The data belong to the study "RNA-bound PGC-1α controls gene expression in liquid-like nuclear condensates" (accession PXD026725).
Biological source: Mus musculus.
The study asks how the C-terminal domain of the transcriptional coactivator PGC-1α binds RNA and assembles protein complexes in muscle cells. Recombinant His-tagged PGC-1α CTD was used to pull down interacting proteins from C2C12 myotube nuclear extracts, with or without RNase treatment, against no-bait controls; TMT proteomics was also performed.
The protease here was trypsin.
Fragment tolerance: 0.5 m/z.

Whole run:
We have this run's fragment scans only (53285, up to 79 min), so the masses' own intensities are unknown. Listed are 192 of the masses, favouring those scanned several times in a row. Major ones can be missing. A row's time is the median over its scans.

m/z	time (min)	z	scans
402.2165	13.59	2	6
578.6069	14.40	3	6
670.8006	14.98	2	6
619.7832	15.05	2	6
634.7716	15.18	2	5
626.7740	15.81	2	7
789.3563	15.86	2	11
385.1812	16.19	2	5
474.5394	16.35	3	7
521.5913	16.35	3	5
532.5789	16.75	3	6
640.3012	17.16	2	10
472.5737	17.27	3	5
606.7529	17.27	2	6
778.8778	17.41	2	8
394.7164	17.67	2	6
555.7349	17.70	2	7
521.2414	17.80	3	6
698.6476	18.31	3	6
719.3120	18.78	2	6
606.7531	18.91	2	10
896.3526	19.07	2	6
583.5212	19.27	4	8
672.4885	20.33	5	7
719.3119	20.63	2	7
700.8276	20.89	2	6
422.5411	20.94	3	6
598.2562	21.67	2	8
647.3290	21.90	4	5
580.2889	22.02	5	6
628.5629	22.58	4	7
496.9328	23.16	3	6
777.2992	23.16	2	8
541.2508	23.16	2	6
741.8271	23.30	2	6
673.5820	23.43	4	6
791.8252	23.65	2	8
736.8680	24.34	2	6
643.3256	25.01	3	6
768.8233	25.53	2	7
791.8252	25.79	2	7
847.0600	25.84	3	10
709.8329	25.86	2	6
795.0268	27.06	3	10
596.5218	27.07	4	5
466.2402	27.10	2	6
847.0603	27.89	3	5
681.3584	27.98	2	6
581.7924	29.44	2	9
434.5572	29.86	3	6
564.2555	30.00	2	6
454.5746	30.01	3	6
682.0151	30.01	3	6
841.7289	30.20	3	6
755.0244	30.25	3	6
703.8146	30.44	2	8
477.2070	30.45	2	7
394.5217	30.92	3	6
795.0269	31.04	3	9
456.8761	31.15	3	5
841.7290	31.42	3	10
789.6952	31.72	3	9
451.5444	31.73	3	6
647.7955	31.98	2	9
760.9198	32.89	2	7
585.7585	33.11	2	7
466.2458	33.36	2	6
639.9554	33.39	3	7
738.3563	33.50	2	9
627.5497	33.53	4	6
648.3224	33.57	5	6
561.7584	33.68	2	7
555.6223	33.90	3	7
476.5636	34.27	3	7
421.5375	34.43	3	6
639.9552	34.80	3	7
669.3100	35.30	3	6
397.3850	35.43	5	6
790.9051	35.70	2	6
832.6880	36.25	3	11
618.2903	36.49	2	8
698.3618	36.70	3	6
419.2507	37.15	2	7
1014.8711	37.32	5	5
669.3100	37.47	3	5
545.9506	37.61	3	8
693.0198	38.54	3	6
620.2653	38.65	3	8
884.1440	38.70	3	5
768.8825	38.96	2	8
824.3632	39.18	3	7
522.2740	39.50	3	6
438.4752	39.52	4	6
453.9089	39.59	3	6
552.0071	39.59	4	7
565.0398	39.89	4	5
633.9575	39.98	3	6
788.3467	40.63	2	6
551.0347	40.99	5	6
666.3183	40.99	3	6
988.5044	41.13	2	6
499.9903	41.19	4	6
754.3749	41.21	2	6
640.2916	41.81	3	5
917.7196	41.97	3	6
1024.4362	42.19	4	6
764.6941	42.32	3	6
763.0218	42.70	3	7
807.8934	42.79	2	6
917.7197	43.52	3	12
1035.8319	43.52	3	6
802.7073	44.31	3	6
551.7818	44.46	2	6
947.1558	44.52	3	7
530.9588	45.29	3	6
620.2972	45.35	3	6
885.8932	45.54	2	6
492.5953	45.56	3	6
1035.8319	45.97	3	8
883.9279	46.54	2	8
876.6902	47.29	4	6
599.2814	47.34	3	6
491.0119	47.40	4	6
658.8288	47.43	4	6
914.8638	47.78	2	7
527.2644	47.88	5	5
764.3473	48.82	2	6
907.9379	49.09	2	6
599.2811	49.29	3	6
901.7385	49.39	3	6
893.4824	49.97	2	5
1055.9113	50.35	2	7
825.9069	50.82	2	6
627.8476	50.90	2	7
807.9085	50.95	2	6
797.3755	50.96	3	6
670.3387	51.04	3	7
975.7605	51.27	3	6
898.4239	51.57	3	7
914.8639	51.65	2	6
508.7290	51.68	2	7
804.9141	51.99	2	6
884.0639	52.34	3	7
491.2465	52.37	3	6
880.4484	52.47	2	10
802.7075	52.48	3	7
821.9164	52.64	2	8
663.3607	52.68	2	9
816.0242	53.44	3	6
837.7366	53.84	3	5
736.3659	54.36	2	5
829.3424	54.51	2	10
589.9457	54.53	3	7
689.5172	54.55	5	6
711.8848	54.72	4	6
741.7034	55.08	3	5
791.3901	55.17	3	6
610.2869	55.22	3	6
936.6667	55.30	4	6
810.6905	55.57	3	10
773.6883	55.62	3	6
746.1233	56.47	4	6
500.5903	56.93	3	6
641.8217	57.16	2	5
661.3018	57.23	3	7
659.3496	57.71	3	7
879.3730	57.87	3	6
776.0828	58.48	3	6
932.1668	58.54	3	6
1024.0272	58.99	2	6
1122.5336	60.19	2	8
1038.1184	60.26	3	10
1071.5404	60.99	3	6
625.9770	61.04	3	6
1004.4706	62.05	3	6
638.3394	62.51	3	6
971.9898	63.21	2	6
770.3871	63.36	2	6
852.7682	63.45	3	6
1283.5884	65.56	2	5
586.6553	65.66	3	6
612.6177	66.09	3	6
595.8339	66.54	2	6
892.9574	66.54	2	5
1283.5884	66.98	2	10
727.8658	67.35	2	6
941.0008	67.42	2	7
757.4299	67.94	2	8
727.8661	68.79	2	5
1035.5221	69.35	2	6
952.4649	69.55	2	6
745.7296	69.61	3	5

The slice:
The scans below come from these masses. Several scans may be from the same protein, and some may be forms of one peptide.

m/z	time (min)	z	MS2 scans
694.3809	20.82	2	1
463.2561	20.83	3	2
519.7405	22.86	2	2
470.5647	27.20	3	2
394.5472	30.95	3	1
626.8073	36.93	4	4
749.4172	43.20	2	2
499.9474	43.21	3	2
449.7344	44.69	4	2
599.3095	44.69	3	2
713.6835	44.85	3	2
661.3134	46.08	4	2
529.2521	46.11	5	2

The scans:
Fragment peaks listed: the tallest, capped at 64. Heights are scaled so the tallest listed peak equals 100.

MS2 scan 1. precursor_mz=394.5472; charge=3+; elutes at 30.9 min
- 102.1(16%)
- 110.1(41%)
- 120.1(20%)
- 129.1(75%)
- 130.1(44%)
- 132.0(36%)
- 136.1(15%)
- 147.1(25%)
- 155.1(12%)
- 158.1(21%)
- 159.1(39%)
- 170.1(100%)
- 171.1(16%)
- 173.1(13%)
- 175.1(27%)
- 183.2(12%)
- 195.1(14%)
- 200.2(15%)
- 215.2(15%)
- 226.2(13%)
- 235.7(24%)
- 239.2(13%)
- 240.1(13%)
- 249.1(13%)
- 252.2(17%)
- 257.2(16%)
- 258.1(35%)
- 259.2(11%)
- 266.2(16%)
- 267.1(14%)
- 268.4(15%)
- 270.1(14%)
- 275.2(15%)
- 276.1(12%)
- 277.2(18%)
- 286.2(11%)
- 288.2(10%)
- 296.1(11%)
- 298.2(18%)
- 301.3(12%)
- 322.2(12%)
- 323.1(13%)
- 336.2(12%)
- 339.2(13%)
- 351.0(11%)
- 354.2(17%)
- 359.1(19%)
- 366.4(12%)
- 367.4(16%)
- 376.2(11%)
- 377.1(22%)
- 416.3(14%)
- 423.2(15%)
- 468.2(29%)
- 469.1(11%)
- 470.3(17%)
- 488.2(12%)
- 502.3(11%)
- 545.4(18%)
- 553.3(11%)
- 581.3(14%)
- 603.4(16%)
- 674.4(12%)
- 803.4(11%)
Explained peaks:
  110.1 imm(H)
  129.1 y1-H2O
  147.1 y1
  257.2 y2-H2O
  258.1 y2-NH3
  275.2 y2
  301.3 y5++
  336.2 b3-H2O
  354.2 b3
  468.2 b4
  469.1 b4 M+1
  502.3 y4
  581.3 b5
Rank 1: SEHNLVNIQK (strong, 90%)

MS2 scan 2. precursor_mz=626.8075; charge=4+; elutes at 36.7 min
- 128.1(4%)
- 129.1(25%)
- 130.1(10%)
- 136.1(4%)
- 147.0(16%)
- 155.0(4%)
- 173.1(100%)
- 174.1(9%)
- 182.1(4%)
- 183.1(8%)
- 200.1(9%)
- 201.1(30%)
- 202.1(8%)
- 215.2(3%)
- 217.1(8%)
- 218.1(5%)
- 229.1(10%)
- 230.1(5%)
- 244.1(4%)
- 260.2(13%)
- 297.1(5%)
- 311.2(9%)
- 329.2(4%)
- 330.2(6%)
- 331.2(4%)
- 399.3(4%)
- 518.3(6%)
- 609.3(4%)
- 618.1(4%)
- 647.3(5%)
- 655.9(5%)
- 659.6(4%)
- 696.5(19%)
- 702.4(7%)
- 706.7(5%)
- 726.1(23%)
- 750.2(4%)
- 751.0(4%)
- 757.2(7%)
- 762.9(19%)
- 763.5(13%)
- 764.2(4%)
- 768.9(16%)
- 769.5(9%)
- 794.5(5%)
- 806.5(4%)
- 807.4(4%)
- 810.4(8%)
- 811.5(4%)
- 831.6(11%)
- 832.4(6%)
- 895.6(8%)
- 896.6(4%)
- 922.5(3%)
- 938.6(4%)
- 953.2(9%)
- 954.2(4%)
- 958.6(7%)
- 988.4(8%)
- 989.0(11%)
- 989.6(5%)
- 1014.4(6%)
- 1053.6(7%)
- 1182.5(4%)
Explained peaks: none
Rank 1: unassigned

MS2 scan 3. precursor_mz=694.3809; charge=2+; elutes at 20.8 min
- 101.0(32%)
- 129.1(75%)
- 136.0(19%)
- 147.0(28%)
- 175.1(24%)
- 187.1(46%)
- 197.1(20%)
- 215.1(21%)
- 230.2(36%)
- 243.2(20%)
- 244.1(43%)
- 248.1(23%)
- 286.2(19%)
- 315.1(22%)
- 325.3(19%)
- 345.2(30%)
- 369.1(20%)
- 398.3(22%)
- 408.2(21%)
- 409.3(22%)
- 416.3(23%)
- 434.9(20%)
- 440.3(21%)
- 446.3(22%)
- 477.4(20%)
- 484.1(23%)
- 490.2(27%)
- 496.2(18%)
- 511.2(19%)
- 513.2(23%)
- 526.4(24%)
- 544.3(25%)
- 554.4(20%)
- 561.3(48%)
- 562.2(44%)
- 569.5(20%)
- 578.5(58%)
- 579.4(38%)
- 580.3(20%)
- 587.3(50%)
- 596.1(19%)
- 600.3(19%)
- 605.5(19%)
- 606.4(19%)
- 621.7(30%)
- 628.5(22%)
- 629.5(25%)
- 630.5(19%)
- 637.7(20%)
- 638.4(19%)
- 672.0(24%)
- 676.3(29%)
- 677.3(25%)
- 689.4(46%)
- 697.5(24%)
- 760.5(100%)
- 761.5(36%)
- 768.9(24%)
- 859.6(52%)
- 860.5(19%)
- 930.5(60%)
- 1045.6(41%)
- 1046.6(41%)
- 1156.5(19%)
Explained peaks:
  129.1 y1-H2O
  147.0 y1
  187.1 a2
  197.1 b2-H2O
  215.1 b2
  230.2 y2-H2O
  248.1 y2
  315.1 a3
  325.3 b3-H2O
  345.2 y6++
  440.3 b4-H2O
  490.2 y4
  561.3 y5
  587.3 y11++
  600.3 a6
  628.5 b6
  689.4 y6
  760.5 y7
  761.5 y7 M+1
  859.6 y8
  860.5 y8 M+1
  930.5 y9
  1045.6 y10
Rank 1: LTQDAVAKANQTK (very strong, 99%)
Source protein: RNA transcription, translation and transport factor protein (RTRAF, Q9CQE8)

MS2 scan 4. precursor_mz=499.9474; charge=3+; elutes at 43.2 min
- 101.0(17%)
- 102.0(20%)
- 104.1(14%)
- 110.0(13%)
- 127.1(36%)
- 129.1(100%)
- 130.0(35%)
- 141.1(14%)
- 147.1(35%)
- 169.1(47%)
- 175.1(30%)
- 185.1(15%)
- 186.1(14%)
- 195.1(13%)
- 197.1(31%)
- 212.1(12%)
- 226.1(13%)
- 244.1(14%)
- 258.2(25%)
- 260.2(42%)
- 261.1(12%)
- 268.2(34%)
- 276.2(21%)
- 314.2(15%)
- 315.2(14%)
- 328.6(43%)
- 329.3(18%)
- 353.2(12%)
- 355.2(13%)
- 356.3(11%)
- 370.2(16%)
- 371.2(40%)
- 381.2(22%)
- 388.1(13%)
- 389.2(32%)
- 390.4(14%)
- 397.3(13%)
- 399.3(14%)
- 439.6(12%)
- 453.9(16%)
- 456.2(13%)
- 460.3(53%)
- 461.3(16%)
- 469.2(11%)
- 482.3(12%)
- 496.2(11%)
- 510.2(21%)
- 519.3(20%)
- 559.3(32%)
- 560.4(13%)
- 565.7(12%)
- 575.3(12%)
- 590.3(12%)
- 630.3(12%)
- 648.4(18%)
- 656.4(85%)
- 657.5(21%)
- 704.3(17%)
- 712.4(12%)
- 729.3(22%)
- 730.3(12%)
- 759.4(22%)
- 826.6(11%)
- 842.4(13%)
Explained peaks:
  129.1 y1-H2O
  147.1 y1
  169.1 b2-NH3
  195.1 y3++
  258.2 y2-H2O
  276.2 y2
  314.2 b3
  389.2 y3
  460.3 y4
  461.3 y4 M+1
  559.3 y5
  560.4 y5 M+1
  656.4 y6
  657.5 y6 M+1
  729.3 b7
  730.3 b7 M+1
  826.6 y8
  842.4 b8
Rank 1: ANQTKEGLPVALEK (very strong, 99%)
Source protein: RNA transcription, translation and transport factor protein (RTRAF, Q9CQE8)

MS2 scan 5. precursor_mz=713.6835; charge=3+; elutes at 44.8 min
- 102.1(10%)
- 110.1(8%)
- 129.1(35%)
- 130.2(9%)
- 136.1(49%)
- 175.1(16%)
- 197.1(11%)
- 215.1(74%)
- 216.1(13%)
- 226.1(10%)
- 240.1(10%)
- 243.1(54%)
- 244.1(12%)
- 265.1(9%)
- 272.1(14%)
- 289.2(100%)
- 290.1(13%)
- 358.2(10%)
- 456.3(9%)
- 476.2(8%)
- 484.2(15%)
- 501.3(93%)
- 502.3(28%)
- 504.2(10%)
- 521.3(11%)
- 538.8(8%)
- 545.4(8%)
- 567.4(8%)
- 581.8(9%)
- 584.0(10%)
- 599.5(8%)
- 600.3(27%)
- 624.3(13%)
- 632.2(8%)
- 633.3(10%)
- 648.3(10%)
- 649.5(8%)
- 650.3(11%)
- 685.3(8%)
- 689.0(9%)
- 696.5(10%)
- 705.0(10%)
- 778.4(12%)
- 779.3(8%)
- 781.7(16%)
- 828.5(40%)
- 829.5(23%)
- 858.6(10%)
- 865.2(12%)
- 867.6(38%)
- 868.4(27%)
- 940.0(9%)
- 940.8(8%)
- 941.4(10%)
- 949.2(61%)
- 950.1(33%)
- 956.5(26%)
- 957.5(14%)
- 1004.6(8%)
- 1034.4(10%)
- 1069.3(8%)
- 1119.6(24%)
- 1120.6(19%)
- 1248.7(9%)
Explained peaks:
  136.1 imm(Y)
  175.1 y1
  215.1 a2
  243.1 b2
  272.1 y2-NH3
  289.2 y2
  476.2 b12+++
  484.2 y4-NH3
  501.3 y4
  502.3 y4 M+1
  521.3 y13+++
  600.3 y5
  624.3 y10++
  633.3 y16+++
  689.0 y11++
  705.0 b12-H2O++
  781.7 y13++
  828.5 y7
  829.5 y7 M+1
  858.6 y15-H2O++
  867.6 y15++
  940.0 y16-H2O++
  949.2 y16++
  956.5 y8
  957.5 y8 M+1
  1004.6 y17-H2O++
  1119.6 y9
  1120.6 y9 M+1
Rank 1: LEYGDNAEKYKDLVPDNR (very strong, 99%)
Source protein: RNA transcription, translation and transport factor protein (RTRAF, Q9CQE8)

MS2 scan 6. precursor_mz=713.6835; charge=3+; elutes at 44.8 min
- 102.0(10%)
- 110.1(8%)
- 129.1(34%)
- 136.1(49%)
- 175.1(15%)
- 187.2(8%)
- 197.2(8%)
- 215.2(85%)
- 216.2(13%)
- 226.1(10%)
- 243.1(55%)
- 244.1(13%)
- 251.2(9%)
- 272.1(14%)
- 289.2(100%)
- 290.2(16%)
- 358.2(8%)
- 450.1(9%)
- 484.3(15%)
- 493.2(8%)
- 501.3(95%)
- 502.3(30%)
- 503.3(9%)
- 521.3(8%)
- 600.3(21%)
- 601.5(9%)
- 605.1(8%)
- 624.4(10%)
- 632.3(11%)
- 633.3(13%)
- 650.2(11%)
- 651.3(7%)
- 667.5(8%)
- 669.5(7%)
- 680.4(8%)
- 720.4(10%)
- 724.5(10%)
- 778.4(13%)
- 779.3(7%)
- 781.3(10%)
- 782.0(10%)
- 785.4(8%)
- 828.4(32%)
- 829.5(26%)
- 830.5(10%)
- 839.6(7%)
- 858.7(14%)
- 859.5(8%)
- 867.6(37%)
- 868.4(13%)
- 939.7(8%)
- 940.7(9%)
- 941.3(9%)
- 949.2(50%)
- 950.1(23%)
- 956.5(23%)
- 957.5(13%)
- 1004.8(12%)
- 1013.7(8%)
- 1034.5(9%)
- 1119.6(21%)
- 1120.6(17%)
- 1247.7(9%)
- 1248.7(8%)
The same precursor as scan 5 and at about the same time. The peaks in common include scan 5's y8, y9, y10++, y13++, y13+++, y15++, y16++ and y16+++.
Explained peaks:
  136.1 imm(Y)
  175.1 y1
  215.2 a2
  243.1 b2
  251.2 y4++
  272.1 y2-NH3
  289.2 y2
  484.3 y4-NH3
  501.3 y4
  502.3 y4 M+1
  521.3 y13+++
  600.3 y5
  601.5 y5 M+1
  624.4 y10++
  633.3 y16+++
  724.5 y12++
  781.3 y13++
  828.4 y7
  867.6 y15++
  949.2 y16++
  956.5 y8
  957.5 y8 M+1
  1013.7 y17++
  1119.6 y9
  1120.6 y9 M+1
  1247.7 y10
  1248.7 y10 M+1
Rank 1: LEYGDNAEKYKDLVPDNR (very strong, 99%)
Source protein: RNA transcription, translation and transport factor protein (RTRAF, Q9CQE8)

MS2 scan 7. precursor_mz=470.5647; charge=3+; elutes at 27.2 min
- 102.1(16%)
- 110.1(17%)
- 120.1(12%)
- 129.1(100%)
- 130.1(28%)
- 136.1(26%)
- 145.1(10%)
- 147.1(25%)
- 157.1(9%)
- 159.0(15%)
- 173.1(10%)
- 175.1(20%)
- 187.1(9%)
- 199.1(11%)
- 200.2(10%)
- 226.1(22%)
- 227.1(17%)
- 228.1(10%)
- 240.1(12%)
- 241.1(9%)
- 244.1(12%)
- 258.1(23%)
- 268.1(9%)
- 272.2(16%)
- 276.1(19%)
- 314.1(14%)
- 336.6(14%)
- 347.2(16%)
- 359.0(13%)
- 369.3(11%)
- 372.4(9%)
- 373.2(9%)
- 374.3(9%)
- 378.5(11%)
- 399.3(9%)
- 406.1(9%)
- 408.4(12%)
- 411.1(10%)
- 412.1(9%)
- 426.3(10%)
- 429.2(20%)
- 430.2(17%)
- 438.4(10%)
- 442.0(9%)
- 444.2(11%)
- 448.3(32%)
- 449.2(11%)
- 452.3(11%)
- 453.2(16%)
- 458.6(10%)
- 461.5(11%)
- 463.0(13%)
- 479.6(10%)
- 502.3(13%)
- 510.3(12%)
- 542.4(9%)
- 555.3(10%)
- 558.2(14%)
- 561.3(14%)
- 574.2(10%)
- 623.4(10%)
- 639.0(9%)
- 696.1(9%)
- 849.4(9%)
Explained peaks: none
Rank 1: unidentified

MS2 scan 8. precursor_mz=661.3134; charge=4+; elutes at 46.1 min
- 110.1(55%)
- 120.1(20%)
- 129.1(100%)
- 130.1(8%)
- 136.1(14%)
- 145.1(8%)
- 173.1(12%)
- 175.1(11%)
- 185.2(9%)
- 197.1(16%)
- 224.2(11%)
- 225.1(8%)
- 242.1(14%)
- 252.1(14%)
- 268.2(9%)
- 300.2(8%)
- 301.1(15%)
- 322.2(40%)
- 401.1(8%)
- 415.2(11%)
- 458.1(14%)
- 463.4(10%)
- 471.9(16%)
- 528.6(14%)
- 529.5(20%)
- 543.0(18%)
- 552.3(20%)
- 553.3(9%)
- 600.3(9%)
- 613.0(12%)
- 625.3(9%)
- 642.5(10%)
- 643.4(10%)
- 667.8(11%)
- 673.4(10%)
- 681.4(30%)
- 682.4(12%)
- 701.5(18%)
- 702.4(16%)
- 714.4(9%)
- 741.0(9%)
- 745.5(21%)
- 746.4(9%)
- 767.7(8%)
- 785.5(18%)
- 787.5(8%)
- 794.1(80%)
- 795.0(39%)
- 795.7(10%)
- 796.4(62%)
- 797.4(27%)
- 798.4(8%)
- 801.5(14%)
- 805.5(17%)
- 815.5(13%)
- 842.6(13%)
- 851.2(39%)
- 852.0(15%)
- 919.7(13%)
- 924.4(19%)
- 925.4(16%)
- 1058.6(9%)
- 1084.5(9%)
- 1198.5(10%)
Explained peaks:
  110.1 imm(H)
  120.1 imm(F)
  136.1 imm(Y)
  175.1 y1
  224.2 b2-H2O
  242.1 b2
  322.2 y2
  471.9 b8++
  543.0 y8++
  552.3 y4
  553.3 y4 M+1
  642.5 b6
  673.4 y10++
  681.4 y5
  682.4 y5 M+1
  745.5 y12++
  767.7 y19+++
  787.5 b7-H2O
  794.1 y13++
  796.4 y6
  797.4 y6 M+1
  805.5 b7
  851.2 y14++
  919.7 y15++
  924.4 y7
  1058.6 y17++
  1084.5 y8
  1198.5 y9
Rank 1: KLTALDYHNPSGFNC(+57.02)KDETEFR (very strong, 99%)
Source protein: RNA transcription, translation and transport factor protein (RTRAF, Q9CQE8)

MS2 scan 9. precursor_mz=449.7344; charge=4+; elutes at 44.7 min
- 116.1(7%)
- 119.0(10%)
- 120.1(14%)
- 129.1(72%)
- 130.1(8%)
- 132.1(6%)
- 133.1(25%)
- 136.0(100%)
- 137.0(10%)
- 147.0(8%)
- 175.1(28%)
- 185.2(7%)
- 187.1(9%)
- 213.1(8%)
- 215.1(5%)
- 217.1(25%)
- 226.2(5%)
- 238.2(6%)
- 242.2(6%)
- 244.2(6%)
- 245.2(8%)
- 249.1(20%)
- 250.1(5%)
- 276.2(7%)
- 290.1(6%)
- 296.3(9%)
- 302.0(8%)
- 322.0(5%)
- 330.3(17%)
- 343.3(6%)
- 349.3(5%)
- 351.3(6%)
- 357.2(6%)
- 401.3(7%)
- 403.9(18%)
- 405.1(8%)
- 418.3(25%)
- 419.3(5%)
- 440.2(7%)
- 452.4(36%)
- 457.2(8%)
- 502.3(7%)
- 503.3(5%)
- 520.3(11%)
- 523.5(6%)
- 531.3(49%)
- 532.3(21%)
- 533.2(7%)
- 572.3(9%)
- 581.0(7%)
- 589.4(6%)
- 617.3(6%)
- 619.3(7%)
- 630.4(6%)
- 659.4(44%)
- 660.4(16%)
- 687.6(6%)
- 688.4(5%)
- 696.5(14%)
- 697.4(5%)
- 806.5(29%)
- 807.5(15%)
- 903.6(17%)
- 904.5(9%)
Explained peaks:
  120.1 imm(F)
  136.0 imm(Y)
  175.1 y1
  249.1 a2
  290.1 y2
  330.3 y5++
  403.9 y6++
  418.3 y3
  419.3 y3 M+1
  452.4 y7++
  502.3 b4-H2O
  520.3 b4
  531.3 y4
  589.4 y9++
  619.3 b5
  659.4 y5
  660.4 y5 M+1
  696.5 y11++
  806.5 y6
  807.5 y6 M+1
  903.6 y7
  904.5 y7 M+1
Rank 1: YLKDVNC(+57.02)PFKIQDR (very strong, 99%)
Source protein: RNA transcription, translation and transport factor protein (RTRAF, Q9CQE8)

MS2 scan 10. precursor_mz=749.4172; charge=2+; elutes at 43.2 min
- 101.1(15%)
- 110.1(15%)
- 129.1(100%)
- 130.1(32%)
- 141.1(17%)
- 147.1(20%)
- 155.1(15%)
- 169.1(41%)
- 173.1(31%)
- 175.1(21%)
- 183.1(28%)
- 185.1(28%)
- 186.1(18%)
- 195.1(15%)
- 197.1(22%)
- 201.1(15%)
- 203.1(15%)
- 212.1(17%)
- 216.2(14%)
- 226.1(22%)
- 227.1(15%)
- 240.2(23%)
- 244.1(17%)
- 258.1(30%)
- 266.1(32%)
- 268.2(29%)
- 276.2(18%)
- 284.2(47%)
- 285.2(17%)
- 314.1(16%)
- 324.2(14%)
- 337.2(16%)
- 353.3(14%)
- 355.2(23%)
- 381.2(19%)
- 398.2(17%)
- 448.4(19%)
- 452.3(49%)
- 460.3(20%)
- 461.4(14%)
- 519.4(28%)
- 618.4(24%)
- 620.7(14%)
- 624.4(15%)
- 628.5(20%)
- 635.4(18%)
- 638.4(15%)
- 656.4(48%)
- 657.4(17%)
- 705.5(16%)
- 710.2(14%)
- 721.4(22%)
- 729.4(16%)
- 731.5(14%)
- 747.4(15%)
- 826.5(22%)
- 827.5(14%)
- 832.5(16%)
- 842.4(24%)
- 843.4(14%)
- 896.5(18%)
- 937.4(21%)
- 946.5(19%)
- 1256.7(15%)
The same neutral mass as scan 4, at another charge and at about the same time. Recurring here: scan 4's b3, b7, b8, y1, y2, y4, y6 and y8.
Explained peaks:
  129.1 y1-H2O
  147.1 y1
  169.1 b2-NH3
  186.1 b2
  276.2 y2
  314.1 b3
  398.2 b4-NH3
  460.3 y4
  638.4 y6-H2O
  656.4 y6
  657.4 y6 M+1
  729.4 b7
  826.5 y8
  827.5 y8 M+1
  842.4 b8
  843.4 b8 M+1
Rank 1: ANQTKEGLPVALEK (very strong, 99%)
Source protein: RNA transcription, translation and transport factor protein (RTRAF, Q9CQE8)

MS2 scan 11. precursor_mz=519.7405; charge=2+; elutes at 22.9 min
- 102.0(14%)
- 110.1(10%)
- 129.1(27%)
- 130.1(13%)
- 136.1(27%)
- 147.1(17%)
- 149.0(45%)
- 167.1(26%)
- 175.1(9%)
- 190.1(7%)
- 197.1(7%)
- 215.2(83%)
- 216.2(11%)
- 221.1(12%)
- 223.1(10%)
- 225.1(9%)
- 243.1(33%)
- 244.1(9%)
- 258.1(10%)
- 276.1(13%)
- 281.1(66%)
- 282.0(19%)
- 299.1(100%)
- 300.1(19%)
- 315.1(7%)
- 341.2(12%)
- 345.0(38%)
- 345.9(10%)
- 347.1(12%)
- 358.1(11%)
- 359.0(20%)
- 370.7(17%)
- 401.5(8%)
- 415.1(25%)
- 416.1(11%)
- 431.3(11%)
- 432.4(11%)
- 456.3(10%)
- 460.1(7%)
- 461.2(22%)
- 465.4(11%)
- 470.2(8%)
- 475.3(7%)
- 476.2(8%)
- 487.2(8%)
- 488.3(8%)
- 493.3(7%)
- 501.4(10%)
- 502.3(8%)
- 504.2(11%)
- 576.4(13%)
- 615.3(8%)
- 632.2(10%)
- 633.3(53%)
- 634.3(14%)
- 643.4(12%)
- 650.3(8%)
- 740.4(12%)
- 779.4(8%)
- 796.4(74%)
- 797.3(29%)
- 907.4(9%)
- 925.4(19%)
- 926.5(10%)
Explained peaks:
  129.1 y1-H2O
  136.1 imm(Y)
  147.1 y1
  215.2 a2
  225.1 b2-H2O
  243.1 b2
  258.1 y2-H2O
  276.1 y2
  347.1 y3
  461.2 y4
  576.4 y5
  615.3 y6-H2O
  633.3 y6
  634.3 y6 M+1
  779.4 y7-NH3
  796.4 y7
  797.3 y7 M+1
  907.4 y8-H2O
  925.4 y8
  926.5 y8 M+1
Rank 1: LEYGDNAEK (very strong, 99%)
Source protein: RNA transcription, translation and transport factor protein (RTRAF, Q9CQE8)

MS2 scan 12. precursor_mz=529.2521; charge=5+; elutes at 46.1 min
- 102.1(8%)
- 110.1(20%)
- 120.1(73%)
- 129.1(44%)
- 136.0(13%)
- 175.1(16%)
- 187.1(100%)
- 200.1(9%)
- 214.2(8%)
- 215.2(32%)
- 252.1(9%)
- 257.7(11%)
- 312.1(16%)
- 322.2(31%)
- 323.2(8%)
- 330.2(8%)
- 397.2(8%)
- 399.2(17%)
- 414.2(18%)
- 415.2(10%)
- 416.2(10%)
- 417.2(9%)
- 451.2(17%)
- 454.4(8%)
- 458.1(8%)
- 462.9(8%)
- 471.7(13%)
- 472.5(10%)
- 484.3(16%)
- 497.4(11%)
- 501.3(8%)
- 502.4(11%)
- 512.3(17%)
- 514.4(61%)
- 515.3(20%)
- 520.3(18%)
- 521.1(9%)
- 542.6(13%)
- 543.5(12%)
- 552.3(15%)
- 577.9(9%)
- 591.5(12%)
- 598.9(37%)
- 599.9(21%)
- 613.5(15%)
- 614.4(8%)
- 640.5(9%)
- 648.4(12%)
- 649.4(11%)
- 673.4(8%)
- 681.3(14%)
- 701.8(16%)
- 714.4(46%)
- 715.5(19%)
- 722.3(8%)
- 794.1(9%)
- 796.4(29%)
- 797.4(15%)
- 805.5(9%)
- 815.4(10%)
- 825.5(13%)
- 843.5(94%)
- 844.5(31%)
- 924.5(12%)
The same neutral mass as scan 8, in a different charge state and at about the same time. Recurring here: scan 8's b7, y1, y2, y4, y5, y6, y10++ and y13++.
Explained peaks:
  110.1 imm(H)
  120.1 imm(F)
  136.0 imm(Y)
  175.1 y1
  214.2 a2
  322.2 y2
  397.2 b4-NH3
  414.2 b4
  451.2 y3
  552.3 y4
  673.4 y10++
  681.3 y5
  701.8 y11++
  794.1 y13++
  796.4 y6
  797.4 y6 M+1
  805.5 b7
  924.5 y7 or b8-H2O
Rank 1: KLTALDYHNPSGFNC(+57.02)KDETEFR (very strong, 99%)
Source protein: RNA transcription, translation and transport factor protein (RTRAF, Q9CQE8)

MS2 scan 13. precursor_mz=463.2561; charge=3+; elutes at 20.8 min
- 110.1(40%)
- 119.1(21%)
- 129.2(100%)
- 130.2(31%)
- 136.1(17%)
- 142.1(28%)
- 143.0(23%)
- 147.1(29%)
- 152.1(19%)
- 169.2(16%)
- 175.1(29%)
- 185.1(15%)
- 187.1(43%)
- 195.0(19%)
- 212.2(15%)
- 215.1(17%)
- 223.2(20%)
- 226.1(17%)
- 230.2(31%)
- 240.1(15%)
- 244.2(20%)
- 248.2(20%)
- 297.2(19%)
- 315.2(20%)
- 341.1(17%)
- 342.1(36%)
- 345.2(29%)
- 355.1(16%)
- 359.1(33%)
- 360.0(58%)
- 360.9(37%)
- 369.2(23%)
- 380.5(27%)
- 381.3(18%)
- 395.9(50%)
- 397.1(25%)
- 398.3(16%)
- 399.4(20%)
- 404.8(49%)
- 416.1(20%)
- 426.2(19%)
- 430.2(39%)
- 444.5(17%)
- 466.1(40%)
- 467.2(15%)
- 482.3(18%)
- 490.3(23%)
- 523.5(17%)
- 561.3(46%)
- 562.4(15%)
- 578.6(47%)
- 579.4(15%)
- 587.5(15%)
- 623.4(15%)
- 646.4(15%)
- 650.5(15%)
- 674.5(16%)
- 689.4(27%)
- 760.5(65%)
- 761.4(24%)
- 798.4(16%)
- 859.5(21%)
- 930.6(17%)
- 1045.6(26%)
Same neutral mass as scan 3, in a different charge state and at about the same time. The peaks in common include scan 3's y5, y6, y6++, y7, y8, y9, y10 and y11++.
Explained peaks:
  129.2 y1-H2O
  147.1 y1
  187.1 a2
  215.1 b2
  248.2 y2
  315.2 a3
  345.2 y6++
  430.2 y8++
  466.1 y9++
  490.3 y4
  523.5 y10++
  561.3 y5
  562.4 y5 M+1
  587.5 y11++
  689.4 y6
  760.5 y7
  761.4 y7 M+1
  859.5 y8
  930.6 y9
  1045.6 y10
Rank 1: LTQDAVAKANQTK (very strong, 99%)
Source protein: RNA transcription, translation and transport factor protein (RTRAF, Q9CQE8)

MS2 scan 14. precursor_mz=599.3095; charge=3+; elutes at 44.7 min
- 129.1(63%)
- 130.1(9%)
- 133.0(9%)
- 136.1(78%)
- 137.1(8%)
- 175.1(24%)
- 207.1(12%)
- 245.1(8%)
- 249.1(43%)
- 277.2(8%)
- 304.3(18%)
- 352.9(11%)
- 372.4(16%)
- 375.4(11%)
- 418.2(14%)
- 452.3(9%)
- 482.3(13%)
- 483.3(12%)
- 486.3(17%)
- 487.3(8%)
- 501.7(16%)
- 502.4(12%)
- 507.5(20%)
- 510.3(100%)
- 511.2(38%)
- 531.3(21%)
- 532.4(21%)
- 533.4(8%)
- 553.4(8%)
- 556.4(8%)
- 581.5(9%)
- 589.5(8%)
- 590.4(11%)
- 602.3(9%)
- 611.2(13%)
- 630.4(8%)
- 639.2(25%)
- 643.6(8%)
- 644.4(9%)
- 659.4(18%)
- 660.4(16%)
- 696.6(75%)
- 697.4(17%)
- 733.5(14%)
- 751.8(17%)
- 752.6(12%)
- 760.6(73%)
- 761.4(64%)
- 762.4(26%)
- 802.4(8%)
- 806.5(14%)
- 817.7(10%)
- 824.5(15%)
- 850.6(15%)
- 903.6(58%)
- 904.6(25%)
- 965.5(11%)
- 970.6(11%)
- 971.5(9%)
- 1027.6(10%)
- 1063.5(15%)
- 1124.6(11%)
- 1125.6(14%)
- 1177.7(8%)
The same neutral mass as scan 9, at another charge and at about the same time. The peaks in common include scan 9's y3, y4, y5, y6, y7, y7++, y9++ and y11++.
Explained peaks:
  136.1 imm(Y)
  175.1 y1
  249.1 a2
  277.2 b2
  418.2 y3
  452.3 y7++
  507.5 y12+++
  531.3 y4
  589.5 y9++
  602.3 b5-NH3
  639.2 y10++
  659.4 y5
  696.6 y11++
  733.5 b6
  760.6 y12++
  806.5 y6
  903.6 y7
  904.6 y7 M+1
  1063.5 y8
  1177.7 y9
Rank 1: YLKDVNC(+57.02)PFKIQDR (very strong, 99%)
Source protein: RNA transcription, translation and transport factor protein (RTRAF, Q9CQE8)

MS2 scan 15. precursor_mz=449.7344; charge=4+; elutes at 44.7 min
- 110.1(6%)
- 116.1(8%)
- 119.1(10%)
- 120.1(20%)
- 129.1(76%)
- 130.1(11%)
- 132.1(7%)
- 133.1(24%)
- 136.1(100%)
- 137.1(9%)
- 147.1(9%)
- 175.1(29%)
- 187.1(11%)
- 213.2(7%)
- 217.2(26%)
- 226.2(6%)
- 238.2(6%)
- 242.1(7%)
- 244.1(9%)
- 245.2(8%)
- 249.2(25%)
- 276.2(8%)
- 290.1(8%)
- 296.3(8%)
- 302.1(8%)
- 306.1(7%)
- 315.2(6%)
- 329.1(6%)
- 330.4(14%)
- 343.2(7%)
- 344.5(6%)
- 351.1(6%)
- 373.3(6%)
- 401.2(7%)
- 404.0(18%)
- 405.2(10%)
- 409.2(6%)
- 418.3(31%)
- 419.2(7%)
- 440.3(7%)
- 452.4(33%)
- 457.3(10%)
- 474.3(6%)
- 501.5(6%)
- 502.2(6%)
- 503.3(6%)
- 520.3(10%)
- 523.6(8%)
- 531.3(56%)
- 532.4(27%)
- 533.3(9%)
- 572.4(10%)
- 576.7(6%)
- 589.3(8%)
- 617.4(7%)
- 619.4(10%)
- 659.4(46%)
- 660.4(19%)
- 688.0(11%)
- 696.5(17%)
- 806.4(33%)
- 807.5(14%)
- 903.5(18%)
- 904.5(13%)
The same precursor as scan 9 and at about the same time. The peaks in common include scan 9's y5, y5++, y6, y6++, y7, y7++, y9++ and y11++.
Explained peaks:
  120.1 imm(F)
  136.1 imm(Y)
  175.1 y1
  249.2 a2
  290.1 y2
  330.4 y5++
  401.2 y3-NH3
  404.0 y6++
  418.3 y3
  419.2 y3 M+1
  452.4 y7++
  502.2 b4-H2O
  520.3 b4
  531.3 y4
  589.3 y9++
  619.4 b5
  659.4 y5
  660.4 y5 M+1
  696.5 y11++
  806.4 y6
  807.5 y6 M+1
  903.5 y7
  904.5 y7 M+1
Rank 1: YLKDVNC(+57.02)PFKIQDR (very strong, 99%)
Source protein: RNA transcription, translation and transport factor protein (RTRAF, Q9CQE8)

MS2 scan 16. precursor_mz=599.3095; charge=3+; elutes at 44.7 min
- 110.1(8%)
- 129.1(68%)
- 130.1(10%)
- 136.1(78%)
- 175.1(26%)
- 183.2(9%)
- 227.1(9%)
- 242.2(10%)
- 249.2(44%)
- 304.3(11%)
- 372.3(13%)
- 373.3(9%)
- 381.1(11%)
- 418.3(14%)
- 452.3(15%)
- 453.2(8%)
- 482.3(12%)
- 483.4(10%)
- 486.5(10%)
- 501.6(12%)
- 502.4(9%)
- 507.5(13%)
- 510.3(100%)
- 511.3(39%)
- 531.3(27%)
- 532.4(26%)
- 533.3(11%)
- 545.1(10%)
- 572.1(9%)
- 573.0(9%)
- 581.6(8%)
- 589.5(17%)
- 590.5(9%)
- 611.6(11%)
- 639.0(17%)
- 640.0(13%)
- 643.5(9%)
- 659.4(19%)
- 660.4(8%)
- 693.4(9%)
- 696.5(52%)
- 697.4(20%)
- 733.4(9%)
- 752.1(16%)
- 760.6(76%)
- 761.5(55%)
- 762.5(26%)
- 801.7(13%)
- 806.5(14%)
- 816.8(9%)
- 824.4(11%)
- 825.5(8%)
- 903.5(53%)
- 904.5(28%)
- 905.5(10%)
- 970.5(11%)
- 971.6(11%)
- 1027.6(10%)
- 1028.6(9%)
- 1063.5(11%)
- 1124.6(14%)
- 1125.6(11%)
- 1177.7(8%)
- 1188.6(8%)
The same precursor as scan 14 and at about the same time. The peaks in common include that scan's y7, y7++, y8, y9, y9++, y10++, y11++ and y12++.
Explained peaks:
  136.1 imm(Y)
  175.1 y1
  249.2 a2
  418.3 y3
  452.3 y7++
  531.3 y4
  589.5 y9++
  639.0 y10++
  659.4 y5
  660.4 y5 M+1
  696.5 y11++
  733.4 b6
  760.6 y12++
  806.5 y6
  816.8 y13++
  903.5 y7
  904.5 y7 M+1
  1063.5 y8
  1177.7 y9
Rank 1: YLKDVNC(+57.02)PFKIQDR (very strong, 99%)
Source protein: RNA transcription, translation and transport factor protein (RTRAF, Q9CQE8)

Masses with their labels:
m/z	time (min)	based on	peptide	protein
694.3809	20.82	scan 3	LTQDAVAKANQTK	RTRAF
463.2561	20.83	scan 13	LTQDAVAKANQTK	RTRAF
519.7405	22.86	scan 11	LEYGDNAEK	RTRAF
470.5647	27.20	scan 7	unassigned	-
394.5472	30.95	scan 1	SEHNLVNIQK	-
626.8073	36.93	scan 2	unassigned	-
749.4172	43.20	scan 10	ANQTKEGLPVALEK	RTRAF
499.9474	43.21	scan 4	ANQTKEGLPVALEK	RTRAF
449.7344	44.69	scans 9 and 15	YLKDVNC(+57.02)PFKIQDR	RTRAF
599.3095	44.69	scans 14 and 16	YLKDVNC(+57.02)PFKIQDR	RTRAF
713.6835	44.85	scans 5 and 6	LEYGDNAEKYKDLVPDNR	RTRAF
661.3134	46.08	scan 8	KLTALDYHNPSGFNC(+57.02)KDETEFR	RTRAF
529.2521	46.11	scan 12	KLTALDYHNPSGFNC(+57.02)KDETEFR	RTRAF

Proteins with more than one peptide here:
- Scans 3, 4, 5, 6, 8, 9, 10, 11, 12, 13, 14, 15 and 16: 6 peptides of RNA transcription, translation and transport factor protein (RTRAF, Q9CQE8). These scans cover residues 5-26, 63-76, 90-107 and 164-185 of its 244 residues.